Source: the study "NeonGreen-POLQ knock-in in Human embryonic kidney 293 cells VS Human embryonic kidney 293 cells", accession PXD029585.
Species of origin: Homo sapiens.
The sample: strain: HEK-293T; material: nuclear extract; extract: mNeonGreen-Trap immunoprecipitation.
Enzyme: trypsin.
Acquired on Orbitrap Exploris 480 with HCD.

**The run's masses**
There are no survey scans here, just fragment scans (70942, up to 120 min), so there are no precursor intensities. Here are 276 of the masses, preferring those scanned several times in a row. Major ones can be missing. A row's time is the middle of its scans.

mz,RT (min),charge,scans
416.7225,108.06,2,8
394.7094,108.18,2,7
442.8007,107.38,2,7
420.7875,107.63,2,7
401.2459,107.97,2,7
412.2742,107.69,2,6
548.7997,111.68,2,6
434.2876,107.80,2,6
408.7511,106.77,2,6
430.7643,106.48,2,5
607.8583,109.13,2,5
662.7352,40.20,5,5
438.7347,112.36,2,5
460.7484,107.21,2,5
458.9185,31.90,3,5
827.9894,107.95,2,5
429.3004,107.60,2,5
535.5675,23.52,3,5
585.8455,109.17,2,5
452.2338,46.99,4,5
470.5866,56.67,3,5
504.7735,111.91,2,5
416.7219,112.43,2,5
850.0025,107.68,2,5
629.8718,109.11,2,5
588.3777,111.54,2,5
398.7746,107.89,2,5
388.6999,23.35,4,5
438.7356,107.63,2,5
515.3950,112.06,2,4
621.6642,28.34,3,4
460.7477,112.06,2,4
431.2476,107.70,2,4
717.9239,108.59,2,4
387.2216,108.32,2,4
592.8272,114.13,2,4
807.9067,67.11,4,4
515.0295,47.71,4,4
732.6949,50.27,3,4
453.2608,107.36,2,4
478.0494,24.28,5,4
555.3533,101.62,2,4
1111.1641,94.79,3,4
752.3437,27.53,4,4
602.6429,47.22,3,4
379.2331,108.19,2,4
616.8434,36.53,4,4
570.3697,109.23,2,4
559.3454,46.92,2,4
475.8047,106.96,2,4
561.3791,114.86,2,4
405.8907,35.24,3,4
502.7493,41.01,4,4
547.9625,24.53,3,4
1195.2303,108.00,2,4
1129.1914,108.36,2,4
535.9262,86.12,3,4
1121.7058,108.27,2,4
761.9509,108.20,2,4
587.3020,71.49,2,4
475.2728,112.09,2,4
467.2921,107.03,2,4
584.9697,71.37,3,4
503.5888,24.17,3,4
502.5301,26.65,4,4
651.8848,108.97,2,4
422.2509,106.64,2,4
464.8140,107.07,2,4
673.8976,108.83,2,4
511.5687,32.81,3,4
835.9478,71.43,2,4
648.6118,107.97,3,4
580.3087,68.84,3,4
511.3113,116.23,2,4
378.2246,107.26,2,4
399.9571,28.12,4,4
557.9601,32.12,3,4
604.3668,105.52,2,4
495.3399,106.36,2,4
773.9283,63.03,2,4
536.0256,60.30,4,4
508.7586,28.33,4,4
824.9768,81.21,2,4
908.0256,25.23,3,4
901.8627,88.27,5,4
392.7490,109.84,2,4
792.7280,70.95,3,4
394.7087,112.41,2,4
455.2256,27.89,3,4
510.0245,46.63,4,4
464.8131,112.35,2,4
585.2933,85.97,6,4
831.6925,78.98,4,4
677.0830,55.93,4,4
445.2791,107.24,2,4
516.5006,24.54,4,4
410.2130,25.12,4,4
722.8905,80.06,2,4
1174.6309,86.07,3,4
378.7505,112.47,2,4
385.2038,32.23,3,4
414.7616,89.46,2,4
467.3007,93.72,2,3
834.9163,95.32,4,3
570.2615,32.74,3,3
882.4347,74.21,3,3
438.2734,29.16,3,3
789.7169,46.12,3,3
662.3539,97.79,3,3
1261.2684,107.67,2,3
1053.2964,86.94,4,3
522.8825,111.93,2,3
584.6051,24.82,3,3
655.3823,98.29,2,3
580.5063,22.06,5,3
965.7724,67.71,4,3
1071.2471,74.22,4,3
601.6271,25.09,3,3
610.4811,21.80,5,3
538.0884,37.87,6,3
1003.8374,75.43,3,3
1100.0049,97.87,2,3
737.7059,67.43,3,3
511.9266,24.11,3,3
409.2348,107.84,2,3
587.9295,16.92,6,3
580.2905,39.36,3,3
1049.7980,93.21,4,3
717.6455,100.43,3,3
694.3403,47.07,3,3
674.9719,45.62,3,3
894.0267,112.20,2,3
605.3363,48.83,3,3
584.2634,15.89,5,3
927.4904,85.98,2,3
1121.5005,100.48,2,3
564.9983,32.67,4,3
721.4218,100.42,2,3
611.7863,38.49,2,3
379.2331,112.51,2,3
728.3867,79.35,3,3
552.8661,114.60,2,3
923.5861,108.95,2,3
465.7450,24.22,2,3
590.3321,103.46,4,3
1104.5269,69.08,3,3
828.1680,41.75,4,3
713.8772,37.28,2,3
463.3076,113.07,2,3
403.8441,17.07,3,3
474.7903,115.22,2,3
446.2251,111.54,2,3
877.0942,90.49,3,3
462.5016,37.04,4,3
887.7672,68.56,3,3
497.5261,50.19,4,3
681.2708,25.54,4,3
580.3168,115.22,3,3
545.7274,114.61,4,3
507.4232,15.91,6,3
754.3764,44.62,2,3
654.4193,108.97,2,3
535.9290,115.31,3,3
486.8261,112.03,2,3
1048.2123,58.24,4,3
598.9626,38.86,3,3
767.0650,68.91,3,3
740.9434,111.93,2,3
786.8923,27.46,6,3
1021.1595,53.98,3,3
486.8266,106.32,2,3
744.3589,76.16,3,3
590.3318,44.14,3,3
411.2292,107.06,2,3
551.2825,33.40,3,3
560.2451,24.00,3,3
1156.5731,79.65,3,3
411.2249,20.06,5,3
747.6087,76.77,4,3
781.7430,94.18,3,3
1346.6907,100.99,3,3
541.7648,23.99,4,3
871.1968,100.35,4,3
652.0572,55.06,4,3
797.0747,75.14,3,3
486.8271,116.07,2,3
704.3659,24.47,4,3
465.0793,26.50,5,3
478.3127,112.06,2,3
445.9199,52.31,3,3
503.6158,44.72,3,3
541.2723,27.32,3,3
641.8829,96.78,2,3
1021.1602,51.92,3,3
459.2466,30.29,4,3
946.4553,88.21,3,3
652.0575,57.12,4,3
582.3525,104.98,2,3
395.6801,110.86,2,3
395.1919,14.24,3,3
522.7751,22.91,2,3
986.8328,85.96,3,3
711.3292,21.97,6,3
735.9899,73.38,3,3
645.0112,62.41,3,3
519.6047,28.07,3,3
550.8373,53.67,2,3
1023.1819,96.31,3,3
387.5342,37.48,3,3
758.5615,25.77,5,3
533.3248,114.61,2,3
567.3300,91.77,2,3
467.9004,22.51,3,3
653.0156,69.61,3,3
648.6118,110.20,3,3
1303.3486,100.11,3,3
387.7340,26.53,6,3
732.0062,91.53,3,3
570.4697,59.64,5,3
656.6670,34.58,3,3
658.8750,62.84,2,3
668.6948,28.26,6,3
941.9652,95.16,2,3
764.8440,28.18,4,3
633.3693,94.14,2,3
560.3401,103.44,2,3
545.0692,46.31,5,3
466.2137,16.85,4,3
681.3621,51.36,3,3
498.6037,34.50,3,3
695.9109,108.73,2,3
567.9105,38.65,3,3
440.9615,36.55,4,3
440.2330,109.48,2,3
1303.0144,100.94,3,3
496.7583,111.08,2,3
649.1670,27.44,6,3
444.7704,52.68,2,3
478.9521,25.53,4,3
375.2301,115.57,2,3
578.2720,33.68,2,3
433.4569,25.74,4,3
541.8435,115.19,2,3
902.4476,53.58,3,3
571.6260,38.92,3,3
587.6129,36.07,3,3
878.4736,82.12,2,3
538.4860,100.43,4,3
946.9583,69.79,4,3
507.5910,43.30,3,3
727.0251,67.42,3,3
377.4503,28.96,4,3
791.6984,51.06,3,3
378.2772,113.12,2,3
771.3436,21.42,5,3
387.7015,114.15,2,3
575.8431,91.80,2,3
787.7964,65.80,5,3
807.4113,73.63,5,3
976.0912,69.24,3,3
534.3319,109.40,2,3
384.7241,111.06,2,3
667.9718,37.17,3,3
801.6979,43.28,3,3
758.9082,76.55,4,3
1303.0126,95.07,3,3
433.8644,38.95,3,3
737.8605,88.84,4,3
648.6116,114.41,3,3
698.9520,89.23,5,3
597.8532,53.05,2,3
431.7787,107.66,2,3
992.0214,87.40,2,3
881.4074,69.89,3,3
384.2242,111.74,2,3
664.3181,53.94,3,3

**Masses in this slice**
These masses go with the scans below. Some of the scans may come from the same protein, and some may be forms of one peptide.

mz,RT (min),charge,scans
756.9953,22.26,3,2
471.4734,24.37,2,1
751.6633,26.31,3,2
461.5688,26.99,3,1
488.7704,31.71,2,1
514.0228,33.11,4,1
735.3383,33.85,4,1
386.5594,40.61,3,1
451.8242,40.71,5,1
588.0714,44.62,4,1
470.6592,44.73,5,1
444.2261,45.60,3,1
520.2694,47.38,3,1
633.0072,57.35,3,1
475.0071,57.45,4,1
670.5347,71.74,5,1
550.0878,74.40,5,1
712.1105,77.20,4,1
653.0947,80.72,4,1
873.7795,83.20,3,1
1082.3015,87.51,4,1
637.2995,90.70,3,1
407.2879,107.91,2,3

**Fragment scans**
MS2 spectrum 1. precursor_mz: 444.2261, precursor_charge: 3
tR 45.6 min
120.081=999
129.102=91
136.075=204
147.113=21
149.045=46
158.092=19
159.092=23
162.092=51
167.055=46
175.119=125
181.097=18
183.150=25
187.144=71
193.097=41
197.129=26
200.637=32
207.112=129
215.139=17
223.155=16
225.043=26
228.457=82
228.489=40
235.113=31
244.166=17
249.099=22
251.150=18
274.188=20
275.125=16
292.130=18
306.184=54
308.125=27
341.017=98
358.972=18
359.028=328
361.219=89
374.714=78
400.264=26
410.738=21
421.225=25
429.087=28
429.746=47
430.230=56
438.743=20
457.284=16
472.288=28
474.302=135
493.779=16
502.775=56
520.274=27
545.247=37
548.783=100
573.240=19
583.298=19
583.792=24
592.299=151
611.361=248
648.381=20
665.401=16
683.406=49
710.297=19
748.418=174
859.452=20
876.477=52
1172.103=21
Hits:
1) FSGYQHHLSVR (confidence 99%)
From: Ceroid-lipofuscinosis neuronal protein 6 (CLN6, Q9NWW5)
Assigned peaks:
ion	m/z
F immonium	120.081
Y immonium	136.075
y1-17	158.092
y1	175.119
a2	207.112
internal-HL-28	223.155
internal-HL	251.150
y2	274.188
internal-HH	275.125
b3	292.130
y5(2+)	306.184
internal-SGY	308.125
y3	361.219
y6(2+)	374.714
y7-17(2+)	430.230
y7(2+)	438.743
y4	474.302
y8(2+)	520.274
y9(2+)	548.783
y10-18(2+)	583.298
y10-17(2+)	583.792
y10(2+)	592.299
y5	611.361
y6	748.418
y7-17	859.452
y7	876.477

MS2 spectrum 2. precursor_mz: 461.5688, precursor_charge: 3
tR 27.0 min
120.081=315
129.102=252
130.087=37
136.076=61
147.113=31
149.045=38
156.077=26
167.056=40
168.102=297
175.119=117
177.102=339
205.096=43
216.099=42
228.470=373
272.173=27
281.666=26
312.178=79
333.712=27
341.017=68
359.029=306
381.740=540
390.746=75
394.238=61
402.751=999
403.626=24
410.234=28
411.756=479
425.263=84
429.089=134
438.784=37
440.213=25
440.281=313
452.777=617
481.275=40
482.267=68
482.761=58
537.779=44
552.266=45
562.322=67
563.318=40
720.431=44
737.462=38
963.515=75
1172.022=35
Hits:
1) GFSQSSNLHIHR (confidence 99%)
From: Zinc finger protein 239 (ZNF239, Q16600)
Assigned peaks:
ion	m/z
F immonium	120.081
y1	175.119
a2	177.102
b2	205.096
y4(2+)	281.666
y2	312.178
y3	425.263
y8(2+)	482.267
y9-17(2+)	537.779
y4	562.322
y8	963.515

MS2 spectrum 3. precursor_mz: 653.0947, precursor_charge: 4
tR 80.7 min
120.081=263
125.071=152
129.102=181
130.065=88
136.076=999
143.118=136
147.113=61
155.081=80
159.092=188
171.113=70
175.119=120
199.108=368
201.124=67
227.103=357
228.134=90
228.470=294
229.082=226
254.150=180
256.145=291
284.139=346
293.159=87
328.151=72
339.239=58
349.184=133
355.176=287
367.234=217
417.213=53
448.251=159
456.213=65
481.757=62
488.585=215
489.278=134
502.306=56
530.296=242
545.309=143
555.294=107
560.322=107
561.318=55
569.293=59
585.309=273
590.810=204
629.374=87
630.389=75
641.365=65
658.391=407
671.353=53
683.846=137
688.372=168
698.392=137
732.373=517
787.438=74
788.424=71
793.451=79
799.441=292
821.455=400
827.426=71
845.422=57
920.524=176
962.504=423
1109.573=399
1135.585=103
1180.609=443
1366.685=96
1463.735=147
Hits:
1) KYPGVIYVPEPWAFYTLHVSSR (confidence 99%)
From: Ceroid-lipofuscinosis neuronal protein 6 (CLN6, Q9NWW5)
Assigned peaks:
ion	m/z
F immonium	120.081
Y immonium	136.076
internal-PG	155.081
W immonium	159.092
y1	175.119
internal-PE-28	199.108
internal-PE	227.103
internal-PGV	254.150
internal-PW-28	256.145
internal-PW	284.139
y5(2+)	293.159
y3	349.184
internal-PWA	355.176
internal-PGVI	367.234
internal-YPGV	417.213
y4	448.251
y8(2+)	481.757
y12(3+)	488.585
internal-PGVIY	530.296
b5	545.309
y9(2+)	555.294
y5	585.309
y10(2+)	590.810
b6-17	641.365
b6	658.391
y11(2+)	683.846
y6	698.392
y12(2+)	732.373
y7	799.441
b7	821.455
y14(2+)	845.422
b8	920.524
y8	962.504
y9	1109.573
y10	1180.609
y11	1366.685
y12	1463.735

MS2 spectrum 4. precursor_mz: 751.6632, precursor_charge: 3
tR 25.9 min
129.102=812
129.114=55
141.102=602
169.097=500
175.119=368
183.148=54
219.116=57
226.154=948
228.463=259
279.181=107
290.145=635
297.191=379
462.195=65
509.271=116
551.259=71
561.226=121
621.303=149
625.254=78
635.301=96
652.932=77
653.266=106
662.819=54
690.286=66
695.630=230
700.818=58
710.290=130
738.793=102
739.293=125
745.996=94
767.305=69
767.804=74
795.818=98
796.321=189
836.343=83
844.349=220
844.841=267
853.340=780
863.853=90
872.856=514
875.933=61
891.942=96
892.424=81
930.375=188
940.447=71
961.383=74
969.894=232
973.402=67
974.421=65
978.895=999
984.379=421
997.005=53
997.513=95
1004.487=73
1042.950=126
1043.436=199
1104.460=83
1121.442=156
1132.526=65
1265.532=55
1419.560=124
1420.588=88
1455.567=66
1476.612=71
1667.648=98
Hits:
1) APKPDGPGGGPGGSHMGGNYGDDR (confidence 99%)
From: RNA-binding protein FUS (FUS, P35637)
Assigned peaks:
ion	m/z
R immonium	129.114
a2	141.102
b2	169.097
y1	175.119
internal-PK	226.154
b3-18	279.181
y2	290.145
b3	297.191
y4	462.195
b5	509.271
y10(2+)	561.226
y5	625.254
b15(2+)	635.301
y21(3+)	652.932
y21(3+)+i	653.266
y22(3+)	695.630
b16(2+)	700.818
y14(2+)	710.290
y15(2+)	738.793
y6	739.293
parent-17(3+)	745.996
y16(2+)	767.305
y16(2+)+i	767.804
y17(2+)	795.818
y7	796.321
y18(2+)	844.349
y8	853.340
y19-18(2+)	863.853
y19(2+)	872.856
y20(2+)	930.375
y21-18(2+)	969.894
b22-18(2+)	973.402
y21(2+)	978.895
y9	984.379
y22(2+)	1042.950
y10	1121.442
b14	1132.526
y14	1419.560
y15	1476.612

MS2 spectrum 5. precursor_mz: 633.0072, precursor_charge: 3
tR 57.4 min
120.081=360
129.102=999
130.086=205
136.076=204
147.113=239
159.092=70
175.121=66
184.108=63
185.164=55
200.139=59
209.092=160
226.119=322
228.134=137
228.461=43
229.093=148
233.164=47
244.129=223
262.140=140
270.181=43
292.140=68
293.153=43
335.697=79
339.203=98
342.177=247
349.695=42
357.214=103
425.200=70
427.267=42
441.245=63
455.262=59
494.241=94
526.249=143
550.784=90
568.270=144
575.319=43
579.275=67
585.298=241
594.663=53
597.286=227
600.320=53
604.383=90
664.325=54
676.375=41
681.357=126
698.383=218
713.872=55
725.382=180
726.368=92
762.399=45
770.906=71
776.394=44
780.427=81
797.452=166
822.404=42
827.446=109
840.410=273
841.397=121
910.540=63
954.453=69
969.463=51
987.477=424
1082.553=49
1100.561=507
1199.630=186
Hits:
1) DKLNNLVLFDKATYDK (confidence 99%)
From: Small ribosomal subunit protein eS25 (RPS25, P62851)
Assigned peaks:
ion	m/z
F immonium	120.081
y1-18	129.102
y1-17	130.086
Y immonium	136.076
y1	147.113
internal-KA	200.139
b2-18	226.119
internal-LN	228.134
internal-NN	229.093
b2	244.129
y2	262.140
b5(2+)	293.153
b3-18	339.203
internal-LNN	342.177
b6(2+)	349.695
b3	357.214
y3	425.200
internal-NNLV	441.245
internal-LNNL	455.262
y8(2+)	494.241
y4	526.249
y9(2+)	550.784
b5-17	568.270
y5-18	579.275
b5	585.298
y15(3+)	594.663
y5	597.286
y10(2+)	600.320
b6-17	681.357
b6	698.383
y6	725.382
y13(2+)	770.906
b7-17	780.427
b7	797.452
y7-18	822.404
y14(2+)	827.446
y7	840.410
b8	910.540
y8-18	969.463
y8	987.477
y9-18	1082.553
y9	1100.561
y10	1199.630

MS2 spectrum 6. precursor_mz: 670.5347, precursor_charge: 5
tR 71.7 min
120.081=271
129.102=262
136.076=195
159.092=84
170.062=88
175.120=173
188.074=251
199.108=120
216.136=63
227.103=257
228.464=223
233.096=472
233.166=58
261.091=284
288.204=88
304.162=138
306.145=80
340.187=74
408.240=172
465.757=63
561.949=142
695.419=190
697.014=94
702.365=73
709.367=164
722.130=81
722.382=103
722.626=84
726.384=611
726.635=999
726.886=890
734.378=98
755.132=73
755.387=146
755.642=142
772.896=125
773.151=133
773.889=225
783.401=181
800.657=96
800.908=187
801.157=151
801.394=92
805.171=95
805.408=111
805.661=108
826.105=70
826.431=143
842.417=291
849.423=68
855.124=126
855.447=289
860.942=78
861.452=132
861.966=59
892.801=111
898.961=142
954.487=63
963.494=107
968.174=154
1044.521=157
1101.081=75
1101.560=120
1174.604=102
Hits: no reliable match

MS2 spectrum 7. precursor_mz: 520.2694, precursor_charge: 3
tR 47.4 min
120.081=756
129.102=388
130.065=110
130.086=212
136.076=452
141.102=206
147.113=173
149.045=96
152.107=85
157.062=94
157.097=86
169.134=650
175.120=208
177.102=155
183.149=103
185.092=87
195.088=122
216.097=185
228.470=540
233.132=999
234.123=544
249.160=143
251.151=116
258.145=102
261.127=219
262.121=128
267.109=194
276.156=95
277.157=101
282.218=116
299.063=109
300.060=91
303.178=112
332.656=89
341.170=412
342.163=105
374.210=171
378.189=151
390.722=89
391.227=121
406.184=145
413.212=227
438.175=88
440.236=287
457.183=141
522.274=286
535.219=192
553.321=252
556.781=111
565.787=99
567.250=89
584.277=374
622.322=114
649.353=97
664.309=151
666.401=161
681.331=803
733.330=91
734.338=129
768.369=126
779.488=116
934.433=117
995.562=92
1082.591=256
Hits:
1) NFSQSSELLLHQR (confidence 99%)
From: Zinc finger protein 239 (ZNF239, Q16600)
Assigned peaks:
ion	m/z
F immonium	120.081
y1	175.120
a2	234.123
b2	262.121
y2	303.178
y3	440.236
y4	553.321
y11(2+)	649.353
y5	666.401
y6	779.488
y8	995.562
y9	1082.591

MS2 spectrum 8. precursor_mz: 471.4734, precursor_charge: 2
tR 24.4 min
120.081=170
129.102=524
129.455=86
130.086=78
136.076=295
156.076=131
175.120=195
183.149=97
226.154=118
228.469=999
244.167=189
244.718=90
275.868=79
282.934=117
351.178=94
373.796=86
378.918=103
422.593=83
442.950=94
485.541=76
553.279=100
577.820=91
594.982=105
Hits: no reliable match

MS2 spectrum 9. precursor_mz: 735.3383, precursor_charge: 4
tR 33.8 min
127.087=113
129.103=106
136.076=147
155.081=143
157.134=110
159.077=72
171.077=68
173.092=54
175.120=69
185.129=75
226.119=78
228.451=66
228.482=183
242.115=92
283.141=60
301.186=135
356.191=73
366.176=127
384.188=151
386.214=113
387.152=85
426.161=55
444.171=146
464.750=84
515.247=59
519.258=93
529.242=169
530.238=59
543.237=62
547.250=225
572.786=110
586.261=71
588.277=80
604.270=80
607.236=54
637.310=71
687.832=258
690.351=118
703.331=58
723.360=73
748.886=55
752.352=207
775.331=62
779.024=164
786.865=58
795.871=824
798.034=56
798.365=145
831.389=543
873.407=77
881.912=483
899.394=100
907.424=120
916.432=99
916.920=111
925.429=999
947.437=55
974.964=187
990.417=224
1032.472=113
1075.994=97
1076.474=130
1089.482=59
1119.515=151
Hits:
1) TGGPAYGPSSDVSTASETESEKREEPNR (confidence 99%)
From: RNA-binding protein FXR2 (FXR2, P51116)
Assigned peaks:
ion	m/z
internal-GP-28	127.087
Y immonium	136.076
internal-GP	155.081
b2	159.077
internal-TA	173.092
y1	175.120
internal-GPA	226.119
internal-GPS	242.115
internal-GGPA	283.141
a5	356.191
b5-18	366.176
b5	384.188
y3	386.214
internal-PSSD	387.152
y7(2+)	464.750
a6	519.258
b6-18	529.242
b6	547.250
y9(2+)	572.786
b7-18	586.261
y15(3+)	588.277
b7	604.270
y10(2+)	637.310
y11(2+)	687.832
y12(2+)	752.352
y21(3+)	779.024
y13-18(2+)	786.865
y13(2+)	795.871
y22(3+)	798.034
y22(3+)+i	798.365
y14(2+)	831.389
y15-17(2+)	873.407
y15(2+)	881.912
y16-18(2+)	916.432
y16-17(2+)	916.920
y16(2+)	925.429
y17(2+)	974.964
b11	990.417
y18(2+)	1032.472
y19(2+)	1075.994
b12	1089.482
y20(2+)	1119.515

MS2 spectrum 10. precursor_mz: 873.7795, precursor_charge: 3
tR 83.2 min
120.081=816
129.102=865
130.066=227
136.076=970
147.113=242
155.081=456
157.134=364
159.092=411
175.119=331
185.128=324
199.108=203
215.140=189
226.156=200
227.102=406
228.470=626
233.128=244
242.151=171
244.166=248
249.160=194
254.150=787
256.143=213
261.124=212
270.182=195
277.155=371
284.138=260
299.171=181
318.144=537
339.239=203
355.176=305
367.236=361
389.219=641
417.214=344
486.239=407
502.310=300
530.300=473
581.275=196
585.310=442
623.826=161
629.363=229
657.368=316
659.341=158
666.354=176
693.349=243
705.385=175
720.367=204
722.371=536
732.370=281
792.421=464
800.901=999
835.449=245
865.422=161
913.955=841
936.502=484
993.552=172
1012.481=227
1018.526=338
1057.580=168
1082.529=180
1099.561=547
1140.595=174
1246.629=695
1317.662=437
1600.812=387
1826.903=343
Hits:
1) YPGVIYVPEPWAFYTLHVSSRH as its M+1 isotope (confidence 99%)
From: Ceroid-lipofuscinosis neuronal protein 6 (CLN6, Q9NWW5)
Assigned peaks:
ion	m/z
F immonium	120.081
Y immonium	136.076
internal-PG	155.081
W immonium	159.092
internal-PE-28	199.108
internal-TL	215.140
internal-PE	227.102
a2	233.128
internal-IY-28	249.160
internal-PGV	254.150
internal-PW-28	256.143
b2	261.124
internal-GVI	270.182
internal-IY	277.155
internal-PW	284.138
b3	318.144
internal-PWA	355.176
internal-PGVI	367.236
a4	389.219
b4	417.214
y4	486.239
b5	530.300
internal-PEPWA	581.275
y5	585.310
y10(2+)	623.826
internal-PGVIYV	629.363
y11(2+)	659.341
b6	693.349
y6	722.371
b7	792.421
y13(2+)	800.901
y7	835.449
y14(2+)	865.422
y15(2+)	913.955
y8	936.502
b9	1018.526
y9-17	1082.529
y9	1099.561
y10	1246.629
y11	1317.662
y13	1600.812
y15	1826.903

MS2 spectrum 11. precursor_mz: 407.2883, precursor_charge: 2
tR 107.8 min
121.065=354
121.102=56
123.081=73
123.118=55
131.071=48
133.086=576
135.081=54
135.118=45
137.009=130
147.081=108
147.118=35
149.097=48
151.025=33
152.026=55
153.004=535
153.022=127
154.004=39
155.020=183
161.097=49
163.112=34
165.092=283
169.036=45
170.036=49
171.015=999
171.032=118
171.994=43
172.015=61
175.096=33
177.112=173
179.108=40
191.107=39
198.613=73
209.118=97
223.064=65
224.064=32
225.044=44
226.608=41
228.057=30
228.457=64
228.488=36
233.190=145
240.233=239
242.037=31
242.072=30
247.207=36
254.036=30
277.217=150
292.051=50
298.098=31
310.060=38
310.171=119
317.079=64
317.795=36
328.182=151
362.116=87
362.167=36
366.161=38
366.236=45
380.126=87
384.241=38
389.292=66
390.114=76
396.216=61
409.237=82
Hits: not identified

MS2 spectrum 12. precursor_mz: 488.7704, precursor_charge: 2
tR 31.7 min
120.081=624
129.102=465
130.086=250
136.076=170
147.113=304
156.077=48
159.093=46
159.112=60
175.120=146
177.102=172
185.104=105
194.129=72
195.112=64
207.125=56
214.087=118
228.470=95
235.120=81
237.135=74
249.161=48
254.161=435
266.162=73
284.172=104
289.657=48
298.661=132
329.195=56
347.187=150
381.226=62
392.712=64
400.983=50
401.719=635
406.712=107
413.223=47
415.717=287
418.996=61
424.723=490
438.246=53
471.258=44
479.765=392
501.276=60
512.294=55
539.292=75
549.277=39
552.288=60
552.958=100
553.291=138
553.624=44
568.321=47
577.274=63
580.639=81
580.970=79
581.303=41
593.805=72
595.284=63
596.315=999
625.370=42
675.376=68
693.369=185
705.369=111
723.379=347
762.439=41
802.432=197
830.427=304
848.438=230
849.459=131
Hits:
1) PRPSTGPHK (confidence 99%)
From: Small ribosomal subunit protein eS4, X isoform (RPS4X, P62701) (or a close relative)
Assigned peaks:
ion	m/z
y1-18	129.102
y1-17	130.086
y1	147.113
internal-PH-28	207.125
internal-PH	235.120
b2-17	237.135
b2	254.161
y2-18	266.162
y2	284.172
b6-18(2+)	289.657
b6(2+)	298.661
b7(2+)	347.187
y3	381.226
b8-18(2+)	406.712
b8(2+)	415.717
b4	438.246
parent-18(2+)	479.765
b5	539.292
a6	568.321
internal-PSTGPH	577.274
b6	596.315
b7	693.369
y7-18	705.369
y7	723.379
a8	802.432
b8	830.427

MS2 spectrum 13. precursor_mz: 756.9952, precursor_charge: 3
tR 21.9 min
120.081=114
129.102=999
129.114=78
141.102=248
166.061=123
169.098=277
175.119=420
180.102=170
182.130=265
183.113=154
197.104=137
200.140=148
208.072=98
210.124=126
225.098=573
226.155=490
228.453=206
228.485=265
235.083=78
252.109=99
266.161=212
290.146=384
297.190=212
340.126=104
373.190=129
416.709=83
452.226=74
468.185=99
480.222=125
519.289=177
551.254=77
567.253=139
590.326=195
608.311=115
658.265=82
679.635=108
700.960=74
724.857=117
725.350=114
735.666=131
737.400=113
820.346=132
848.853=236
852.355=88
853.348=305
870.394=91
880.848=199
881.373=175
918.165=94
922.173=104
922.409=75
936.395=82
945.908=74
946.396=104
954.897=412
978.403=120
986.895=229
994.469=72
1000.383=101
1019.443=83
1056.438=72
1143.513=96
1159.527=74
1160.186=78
Compared with scan 4, the neutral mass is about 16.00 Da heavier. The peaks in common include that scan's b2, b3, y1, y2 and y8. Moved by the same mass, divided by the ion's charge: scan 4's y9 to 1000.383, y18(2+) to 852.355, y19(2+) to 880.848, y21(2+) to 986.895, y21(3+) to 658.265.
Hits:
1) APKPDGPGGGPGGSHM[Oxidation]GGNYGDDR (confidence 90%)
From: RNA-binding protein FUS (FUS, P35637)
Assigned peaks:
ion	m/z
R immonium	129.114
a2	141.102
b2	169.098
y1	175.119
y2	290.146
b3	297.190
y21(3+)	658.265
parent-64(3+)	735.666
y18-64(2+)	820.346
y19-64(2+)	848.853
y18(2+)	852.355
y8	853.348
y19(2+)	880.848
y21-64(2+)	954.897
y21(2+)	986.895
y9	1000.383

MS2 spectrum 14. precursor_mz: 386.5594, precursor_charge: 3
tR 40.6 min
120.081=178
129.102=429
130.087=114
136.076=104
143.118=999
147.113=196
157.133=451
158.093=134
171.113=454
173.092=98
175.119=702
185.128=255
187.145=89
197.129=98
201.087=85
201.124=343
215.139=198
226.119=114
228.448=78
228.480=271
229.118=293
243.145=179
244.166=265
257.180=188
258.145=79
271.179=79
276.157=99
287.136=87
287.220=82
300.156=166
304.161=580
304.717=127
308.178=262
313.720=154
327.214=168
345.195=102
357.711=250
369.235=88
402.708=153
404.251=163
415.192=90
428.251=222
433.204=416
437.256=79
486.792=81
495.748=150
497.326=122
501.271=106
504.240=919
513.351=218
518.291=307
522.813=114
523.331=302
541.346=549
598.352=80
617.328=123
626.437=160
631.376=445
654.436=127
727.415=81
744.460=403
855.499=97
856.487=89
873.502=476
Hits:
1) GIRLTIAEER (confidence 99%)
From: Small ribosomal subunit protein eS4, X isoform (RPS4X, P62701) (or a close relative)
Assigned peaks:
ion	m/z
a2	143.118
y1-17	158.093
b2	171.113
internal-AE-28	173.092
y1	175.119
internal-LT-28	187.145
internal-LT-18	197.129
internal-AE	201.087
internal-LT	215.139
b5(2+)	271.179
y2-17	287.136
y2	304.161
b3	327.214
y3-18	415.192
y3	433.204
y4	504.240
a5	513.351
b5-18	523.331
b5	541.346
y5	617.328
a6	626.437
b6	654.436
Likely interfering peptide: LAVEILNKEK, 3+, precursor 386.24. Ions: y1 147.113, b2 185.128, y2 276.157, y3 404.251, y4 518.291, y5 631.376, y6 744.460, y7 873.502

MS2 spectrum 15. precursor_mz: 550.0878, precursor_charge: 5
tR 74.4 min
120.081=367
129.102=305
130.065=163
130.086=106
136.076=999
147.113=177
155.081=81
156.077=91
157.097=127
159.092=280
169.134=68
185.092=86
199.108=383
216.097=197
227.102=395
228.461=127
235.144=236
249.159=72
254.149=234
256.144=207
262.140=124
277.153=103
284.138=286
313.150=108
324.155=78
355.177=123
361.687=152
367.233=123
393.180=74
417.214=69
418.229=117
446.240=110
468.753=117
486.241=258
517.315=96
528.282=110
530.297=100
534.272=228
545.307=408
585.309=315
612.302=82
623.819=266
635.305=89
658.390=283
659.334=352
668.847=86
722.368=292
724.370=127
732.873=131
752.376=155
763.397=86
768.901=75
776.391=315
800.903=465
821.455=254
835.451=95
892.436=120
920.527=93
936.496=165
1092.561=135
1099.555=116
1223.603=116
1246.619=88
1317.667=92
Against scan 3, this peptide measures about 137.05 Da heavier. Shared peaks include scan 3's b5, b6, b7 and b8. Shifted by that mass, divided by the ion's charge: that scan's y3 to 486.241 (y4 here), y4 to 585.309 (y5 here), y5 to 722.368 (y6 here), y5(2+) to 361.687 (y6(2+) here), y6 to 835.451 (y7 here).
Hits:
1) KYPGVIYVPEPWAFYTLHVSSRH (confidence 99%)
From: Ceroid-lipofuscinosis neuronal protein 6 (CLN6, Q9NWW5)
Assigned peaks:
ion	m/z
F immonium	120.081
internal-GV-28	129.102
Y immonium	136.076
internal-PG	155.081
y1	156.077
internal-GV	157.097
W immonium	159.092
internal-PE-28	199.108
internal-PE	227.102
internal-IY-28	249.159
internal-PGV	254.149
internal-PW-28	256.144
internal-IY	277.153
internal-PW	284.138
internal-PEP	324.155
internal-PWA	355.177
y6(2+)	361.687
internal-PGVI	367.233
internal-YPGV	417.214
y7(2+)	418.229
b4	446.240
y8(2+)	468.753
y4	486.241
a5	517.315
b5-17	528.282
internal-PGVIY	530.297
y13(3+)	534.272
b5	545.307
y5	585.309
y10(2+)	623.819
b6	658.390
y11(2+)	659.334
y6	722.368
y12(2+)	752.376
y13(2+)	800.903
b7	821.455
y7	835.451
b8	920.527
y8	936.496
y18-18(2+)	1092.561
y9	1099.555
y10	1246.619
y11	1317.667

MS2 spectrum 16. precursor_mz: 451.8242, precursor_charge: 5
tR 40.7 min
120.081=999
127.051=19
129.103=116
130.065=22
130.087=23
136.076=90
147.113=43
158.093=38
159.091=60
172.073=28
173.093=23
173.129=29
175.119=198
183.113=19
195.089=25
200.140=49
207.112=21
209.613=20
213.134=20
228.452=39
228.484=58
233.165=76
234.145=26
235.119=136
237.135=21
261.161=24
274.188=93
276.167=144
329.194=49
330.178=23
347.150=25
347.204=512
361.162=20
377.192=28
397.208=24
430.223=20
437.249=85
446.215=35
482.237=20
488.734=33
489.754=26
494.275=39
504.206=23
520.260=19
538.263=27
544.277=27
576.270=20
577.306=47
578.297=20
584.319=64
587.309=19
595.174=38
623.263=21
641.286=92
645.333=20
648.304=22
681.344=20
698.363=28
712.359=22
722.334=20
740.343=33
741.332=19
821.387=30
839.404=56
Hits:
1) HPGSFDVVHVKDANGNSFATR (confidence 90%)
From: Small ribosomal subunit protein eS4, X isoform (RPS4X, P62701) (or a close relative)
Assigned peaks:
ion	m/z
F immonium	120.081
y1-17	158.093
internal-NG	172.073
internal-AT	173.093
y1	175.119
b2	235.119
internal-VH	237.135
y2	276.167
y3-18	329.194
y3-17	330.178
y3	347.204
b4-18	361.162
b9(2+)	488.734
y4	494.275
internal-PGSFD	504.206
b6-18	623.263
b7-18	722.334
b7	740.343
b8-18	821.387
b8	839.404

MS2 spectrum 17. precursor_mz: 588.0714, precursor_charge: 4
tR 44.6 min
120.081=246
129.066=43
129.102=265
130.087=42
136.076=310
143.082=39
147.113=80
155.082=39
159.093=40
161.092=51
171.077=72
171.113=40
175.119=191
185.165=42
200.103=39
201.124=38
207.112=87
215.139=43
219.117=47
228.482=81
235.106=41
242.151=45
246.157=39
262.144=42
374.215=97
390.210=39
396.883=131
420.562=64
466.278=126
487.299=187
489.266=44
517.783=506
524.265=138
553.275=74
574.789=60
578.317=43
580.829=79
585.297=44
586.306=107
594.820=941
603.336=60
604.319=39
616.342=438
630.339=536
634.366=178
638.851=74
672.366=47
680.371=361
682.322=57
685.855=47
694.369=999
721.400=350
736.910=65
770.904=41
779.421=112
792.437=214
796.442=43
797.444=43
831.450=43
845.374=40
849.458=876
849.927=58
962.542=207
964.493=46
Hits:
1) RRQHLGATGGPGAQLGASFLQAR (confidence 99%)
From: Ceroid-lipofuscinosis neuronal protein 6 (CLN6, Q9NWW5)
Assigned peaks:
ion	m/z
F immonium	120.081
internal-GA	129.066
internal-GP	155.082
internal-LG	171.113
y1	175.119
internal-AQ	200.103
internal-SF-28	207.112
internal-SF	235.106
internal-QL	242.151
y2	246.157
y3	374.215
b12(3+)	396.883
b13(3+)	420.562
y4	487.299
b10(2+)	517.783
b12-17(2+)	586.306
b12(2+)	594.820
b13(2+)	630.339
y5	634.366
b14-17(2+)	685.855
b14(2+)	694.369
y6	721.400
b16-17(2+)	770.904
b16(2+)	779.421
y7	792.437
y8-18	831.450
y8	849.458
y9	962.542

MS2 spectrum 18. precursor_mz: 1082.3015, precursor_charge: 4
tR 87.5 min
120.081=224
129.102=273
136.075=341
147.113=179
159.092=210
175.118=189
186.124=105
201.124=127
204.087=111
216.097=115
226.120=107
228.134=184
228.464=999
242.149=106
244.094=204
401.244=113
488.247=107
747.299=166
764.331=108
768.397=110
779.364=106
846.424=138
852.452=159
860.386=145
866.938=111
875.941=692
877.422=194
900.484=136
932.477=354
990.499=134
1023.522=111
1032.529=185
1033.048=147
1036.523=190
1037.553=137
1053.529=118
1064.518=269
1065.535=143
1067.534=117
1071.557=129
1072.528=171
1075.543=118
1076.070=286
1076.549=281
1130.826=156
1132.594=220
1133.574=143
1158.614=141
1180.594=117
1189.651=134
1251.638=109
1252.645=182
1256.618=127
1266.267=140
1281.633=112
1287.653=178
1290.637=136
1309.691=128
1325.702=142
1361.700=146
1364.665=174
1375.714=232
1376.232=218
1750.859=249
Hits: none found

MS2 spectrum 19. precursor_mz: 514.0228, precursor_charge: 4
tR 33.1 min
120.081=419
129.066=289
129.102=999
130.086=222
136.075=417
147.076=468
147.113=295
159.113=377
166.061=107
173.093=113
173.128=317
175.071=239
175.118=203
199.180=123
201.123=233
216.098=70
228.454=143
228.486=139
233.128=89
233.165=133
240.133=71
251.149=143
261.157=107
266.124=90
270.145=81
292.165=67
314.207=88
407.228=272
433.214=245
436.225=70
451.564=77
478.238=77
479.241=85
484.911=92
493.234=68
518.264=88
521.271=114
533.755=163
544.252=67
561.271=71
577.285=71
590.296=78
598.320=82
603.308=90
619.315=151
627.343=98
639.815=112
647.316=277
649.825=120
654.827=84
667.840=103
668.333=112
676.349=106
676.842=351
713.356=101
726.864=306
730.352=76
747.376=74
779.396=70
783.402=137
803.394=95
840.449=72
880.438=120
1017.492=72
Hits:
1) SSSLLIHQAVHTDEKPYK (confidence 90%)
From: Zinc finger protein 239 (ZNF239, Q16600)
Assigned peaks:
ion	m/z
y1-18	129.102
y1-17	130.086
Y immonium	136.075
a2	147.076
y1	147.113
b2	175.071
y2-18	292.165
internal-SLL	314.207
y3	407.228
y12(3+)	484.911
y11-17(2+)	649.825
y12(2+)	726.864
y6	779.396
y13(2+)	783.402
y7	880.438
y8	1017.492

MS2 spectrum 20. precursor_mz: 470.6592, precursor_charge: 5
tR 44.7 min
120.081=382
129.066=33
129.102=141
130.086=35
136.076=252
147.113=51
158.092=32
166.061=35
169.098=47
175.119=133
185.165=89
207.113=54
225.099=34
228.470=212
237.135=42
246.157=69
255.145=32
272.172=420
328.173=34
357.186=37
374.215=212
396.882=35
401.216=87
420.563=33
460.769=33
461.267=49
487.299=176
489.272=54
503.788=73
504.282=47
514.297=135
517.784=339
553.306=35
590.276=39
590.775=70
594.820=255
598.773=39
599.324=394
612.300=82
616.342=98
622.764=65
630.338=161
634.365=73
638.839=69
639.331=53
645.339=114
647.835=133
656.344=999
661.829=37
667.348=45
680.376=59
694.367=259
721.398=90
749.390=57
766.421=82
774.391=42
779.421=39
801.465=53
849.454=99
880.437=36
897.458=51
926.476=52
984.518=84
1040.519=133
Same neutral mass as scan 17, at another charge and at about the same time. Recurring here: that scan's b16(2+), y1, y2, y3, y4, y5, y6 and y8.
Hits:
1) RRQHLGATGGPGAQLGASFLQAR (confidence 99%)
From: Ceroid-lipofuscinosis neuronal protein 6 (CLN6, Q9NWW5)
Assigned peaks:
ion	m/z
F immonium	120.081
y1-17	158.092
y1	175.119
y2	246.157
y3-17	357.186
y3	374.215
b12(3+)	396.882
b13(3+)	420.563
y4	487.299
b9(2+)	489.272
b10(2+)	517.784
b12(2+)	594.820
b13(2+)	630.338
y5	634.365
b14(2+)	694.367
y6	721.398
b16(2+)	779.421
b7-18	801.465
y8	849.454
Likely interfering peptide: VNGRPLEMIEPR, 3+, precursor 470.92. Ions: y2 272.172, y3 401.216, y4 514.297, y5 645.339, b7 766.421, b8 897.458, y8 984.518

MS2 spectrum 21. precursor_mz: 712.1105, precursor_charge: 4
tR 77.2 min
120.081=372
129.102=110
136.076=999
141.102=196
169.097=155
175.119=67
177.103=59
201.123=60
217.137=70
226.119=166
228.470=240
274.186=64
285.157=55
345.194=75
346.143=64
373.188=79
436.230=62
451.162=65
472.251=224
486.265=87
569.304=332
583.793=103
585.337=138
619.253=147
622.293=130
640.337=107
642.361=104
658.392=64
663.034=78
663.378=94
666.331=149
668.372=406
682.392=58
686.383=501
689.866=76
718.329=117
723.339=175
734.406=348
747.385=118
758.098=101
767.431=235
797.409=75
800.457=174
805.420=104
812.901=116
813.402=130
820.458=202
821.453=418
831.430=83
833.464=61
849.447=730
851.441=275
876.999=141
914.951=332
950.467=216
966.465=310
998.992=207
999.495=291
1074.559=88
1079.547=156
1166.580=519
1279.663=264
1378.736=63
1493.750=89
Hits:
1) VRTDITYPAGFMDVISIDKTGENFR (confidence 99%)
From: Small ribosomal subunit protein eS4, X isoform (RPS4X, P62701)
Assigned peaks:
ion	m/z
b2-17(2+)	120.081
Y immonium	136.076
internal-PA-28	141.102
internal-PA	169.097
y1	175.119
internal-IS	201.123
internal-PAG	226.119
internal-MDV	346.143
internal-PAGF	373.188
y3	436.230
internal-GFMD	451.162
b4	472.251
internal-RTDI	486.265
y10(2+)	583.793
b5	585.337
internal-PAGFMD	619.253
y5	622.293
y11(2+)	640.337
a6	658.392
y18(3+)	666.331
b6-18	668.372
b6	686.383
y12(2+)	689.866
y6	723.339
y13(2+)	747.385
y14(2+)	812.901
y14(2+)+i	813.402
a7	821.453
b7-18	831.430
b7	849.447
y7	851.441
y16(2+)	914.951
y17(2+)	950.467
y8	966.465
y18(2+)	998.992
y18(2+)+i	999.495
b10	1074.559
y9	1079.547
y10	1166.580
y11	1279.663
y12	1378.736
y13	1493.750

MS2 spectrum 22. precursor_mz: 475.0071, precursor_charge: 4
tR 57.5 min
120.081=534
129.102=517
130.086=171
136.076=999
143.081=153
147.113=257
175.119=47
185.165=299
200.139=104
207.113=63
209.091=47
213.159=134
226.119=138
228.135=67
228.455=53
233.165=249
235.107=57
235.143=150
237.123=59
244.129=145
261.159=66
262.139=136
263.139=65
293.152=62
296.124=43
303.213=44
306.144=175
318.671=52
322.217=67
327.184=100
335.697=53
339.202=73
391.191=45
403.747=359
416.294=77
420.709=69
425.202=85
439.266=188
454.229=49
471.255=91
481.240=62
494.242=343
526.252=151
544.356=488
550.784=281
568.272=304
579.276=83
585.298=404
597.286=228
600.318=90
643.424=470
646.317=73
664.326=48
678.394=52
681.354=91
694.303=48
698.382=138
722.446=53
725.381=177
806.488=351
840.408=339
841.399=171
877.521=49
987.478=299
Same neutral mass as scan 5, at another charge and at about the same time. Shared peaks include that scan's y4, y5, y6, y7, y8, y8(2+), y9(2+) and y10(2+).
Hits:
1) DKLNNLVLFDKATYDK (confidence 99%)
From: Small ribosomal subunit protein eS25 (RPS25, P62851)
Assigned peaks:
ion	m/z
F immonium	120.081
y1-18	129.102
y1-17	130.086
Y immonium	136.076
y1	147.113
internal-LV-28	185.165
internal-KA	200.139
internal-LV	213.159
b2-18	226.119
internal-LN	228.135
internal-LF-28	233.165
b2	244.129
internal-LF	261.159
y2	262.139
b5(2+)	293.152
b3-18	339.202
y7(2+)	420.709
y3	425.202
b4-17	454.229
b4	471.255
y8(2+)	494.242
y4	526.252
y9(2+)	550.784
b5-17	568.272
y5-18	579.276
b5	585.298
y5	597.286
y10(2+)	600.318
b6-17	681.354
b6	698.382
y6	725.381
y7	840.408
y8	987.478

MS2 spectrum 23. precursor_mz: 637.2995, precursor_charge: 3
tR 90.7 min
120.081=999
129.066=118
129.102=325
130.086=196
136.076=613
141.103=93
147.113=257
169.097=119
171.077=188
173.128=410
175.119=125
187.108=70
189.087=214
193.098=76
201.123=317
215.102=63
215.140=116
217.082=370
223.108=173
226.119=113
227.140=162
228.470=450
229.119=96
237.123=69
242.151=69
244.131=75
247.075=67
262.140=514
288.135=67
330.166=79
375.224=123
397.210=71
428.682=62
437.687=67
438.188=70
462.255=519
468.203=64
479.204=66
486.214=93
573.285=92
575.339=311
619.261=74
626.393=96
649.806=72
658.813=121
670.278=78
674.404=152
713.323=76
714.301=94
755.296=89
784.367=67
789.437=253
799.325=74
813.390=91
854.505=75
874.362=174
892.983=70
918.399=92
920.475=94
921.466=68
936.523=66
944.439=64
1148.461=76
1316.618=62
Hits:
1) TDITYPAGFMDVISIDK with an aluminium ion in place of three protons (+23.958 Da); the site is not settled (confidence 90%)
From: Small ribosomal subunit protein eS4, X isoform (RPS4X, P62701)
Assigned peaks:
ion	m/z
F immonium	120.081
internal-AG	129.066
y1-18	129.102
y1-17	130.086
Y immonium	136.076
internal-PA-28	141.103
y1	147.113
internal-PA	169.097
internal-IS-28	173.128
a2	189.087
internal-IS	201.123
internal-IT	215.140
b2	217.082
internal-PAG	226.119
internal-DI	229.119
y2-18	244.131
y2	262.140
b3	330.166
y3	375.224
y4	462.255
y5	575.339
y12-18(2+)	649.806
y12(2+)	658.813
y6	674.404
y7	813.390
y8	944.439
y12	1316.618

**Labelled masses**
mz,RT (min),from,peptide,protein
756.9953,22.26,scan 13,APKPDGPGGGPGGSHM[Oxidation]GGNYGDDR,FUS
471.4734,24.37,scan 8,not assigned,-
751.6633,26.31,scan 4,APKPDGPGGGPGGSHMGGNYGDDR,FUS
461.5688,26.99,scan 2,GFSQSSNLHIHR,ZNF239
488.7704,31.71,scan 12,PRPSTGPHK,RPS4X (or a close relative)
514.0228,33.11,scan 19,SSSLLIHQAVHTDEKPYK,ZNF239
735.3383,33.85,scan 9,TGGPAYGPSSDVSTASETESEKREEPNR,FXR2
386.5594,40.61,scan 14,GIRLTIAEER,RPS4X (or a close relative)
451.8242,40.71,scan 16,HPGSFDVVHVKDANGNSFATR,RPS4X (or a close relative)
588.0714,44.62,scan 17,RRQHLGATGGPGAQLGASFLQAR,CLN6
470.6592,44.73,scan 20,RRQHLGATGGPGAQLGASFLQAR,CLN6
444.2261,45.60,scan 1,FSGYQHHLSVR,CLN6
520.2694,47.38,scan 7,NFSQSSELLLHQR,ZNF239
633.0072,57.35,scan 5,DKLNNLVLFDKATYDK,RPS25
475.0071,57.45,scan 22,DKLNNLVLFDKATYDK,RPS25
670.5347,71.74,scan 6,not assigned,-
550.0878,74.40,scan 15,KYPGVIYVPEPWAFYTLHVSSRH,CLN6
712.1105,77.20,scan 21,VRTDITYPAGFMDVISIDKTGENFR,RPS4X
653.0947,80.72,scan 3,KYPGVIYVPEPWAFYTLHVSSR,CLN6
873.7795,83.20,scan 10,YPGVIYVPEPWAFYTLHVSSRH as its M+1 isotope,CLN6
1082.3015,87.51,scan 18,not assigned,-
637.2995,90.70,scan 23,"TDITYPAGFMDVISIDK, carrying an aluminium ion in place of three protons (+23.958 Da) at an undetermined site",RPS4X
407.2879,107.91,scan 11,"likely a PEG-type polymer or detergent, in a series 44.026 Da apart in neutral mass",-

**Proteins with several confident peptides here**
- Scans 1, 3, 10, 15, 17 and 20: 5 peptides of Ceroid-lipofuscinosis neuronal protein 6 (CLN6, Q9NWW5). These scans cover residues 6-28, 139-149 and 289-311 of its 311 residues.
- Scans 2, 7 and 19: 3 peptides of Zinc finger protein 239 (ZNF239, Q16600). These scans cover residues 215-227, 247-264 and 355-366 of its 458 residues.
- Scans 12, 14, 16, 21 and 23: 5 peptides of Small ribosomal subunit protein eS4, X isoform (RPS4X, P62701). These scans cover residues 29-37, 76-100, 201-221 and 243-252 of its 263 residues. 3 of the peptides could also come from a close relative.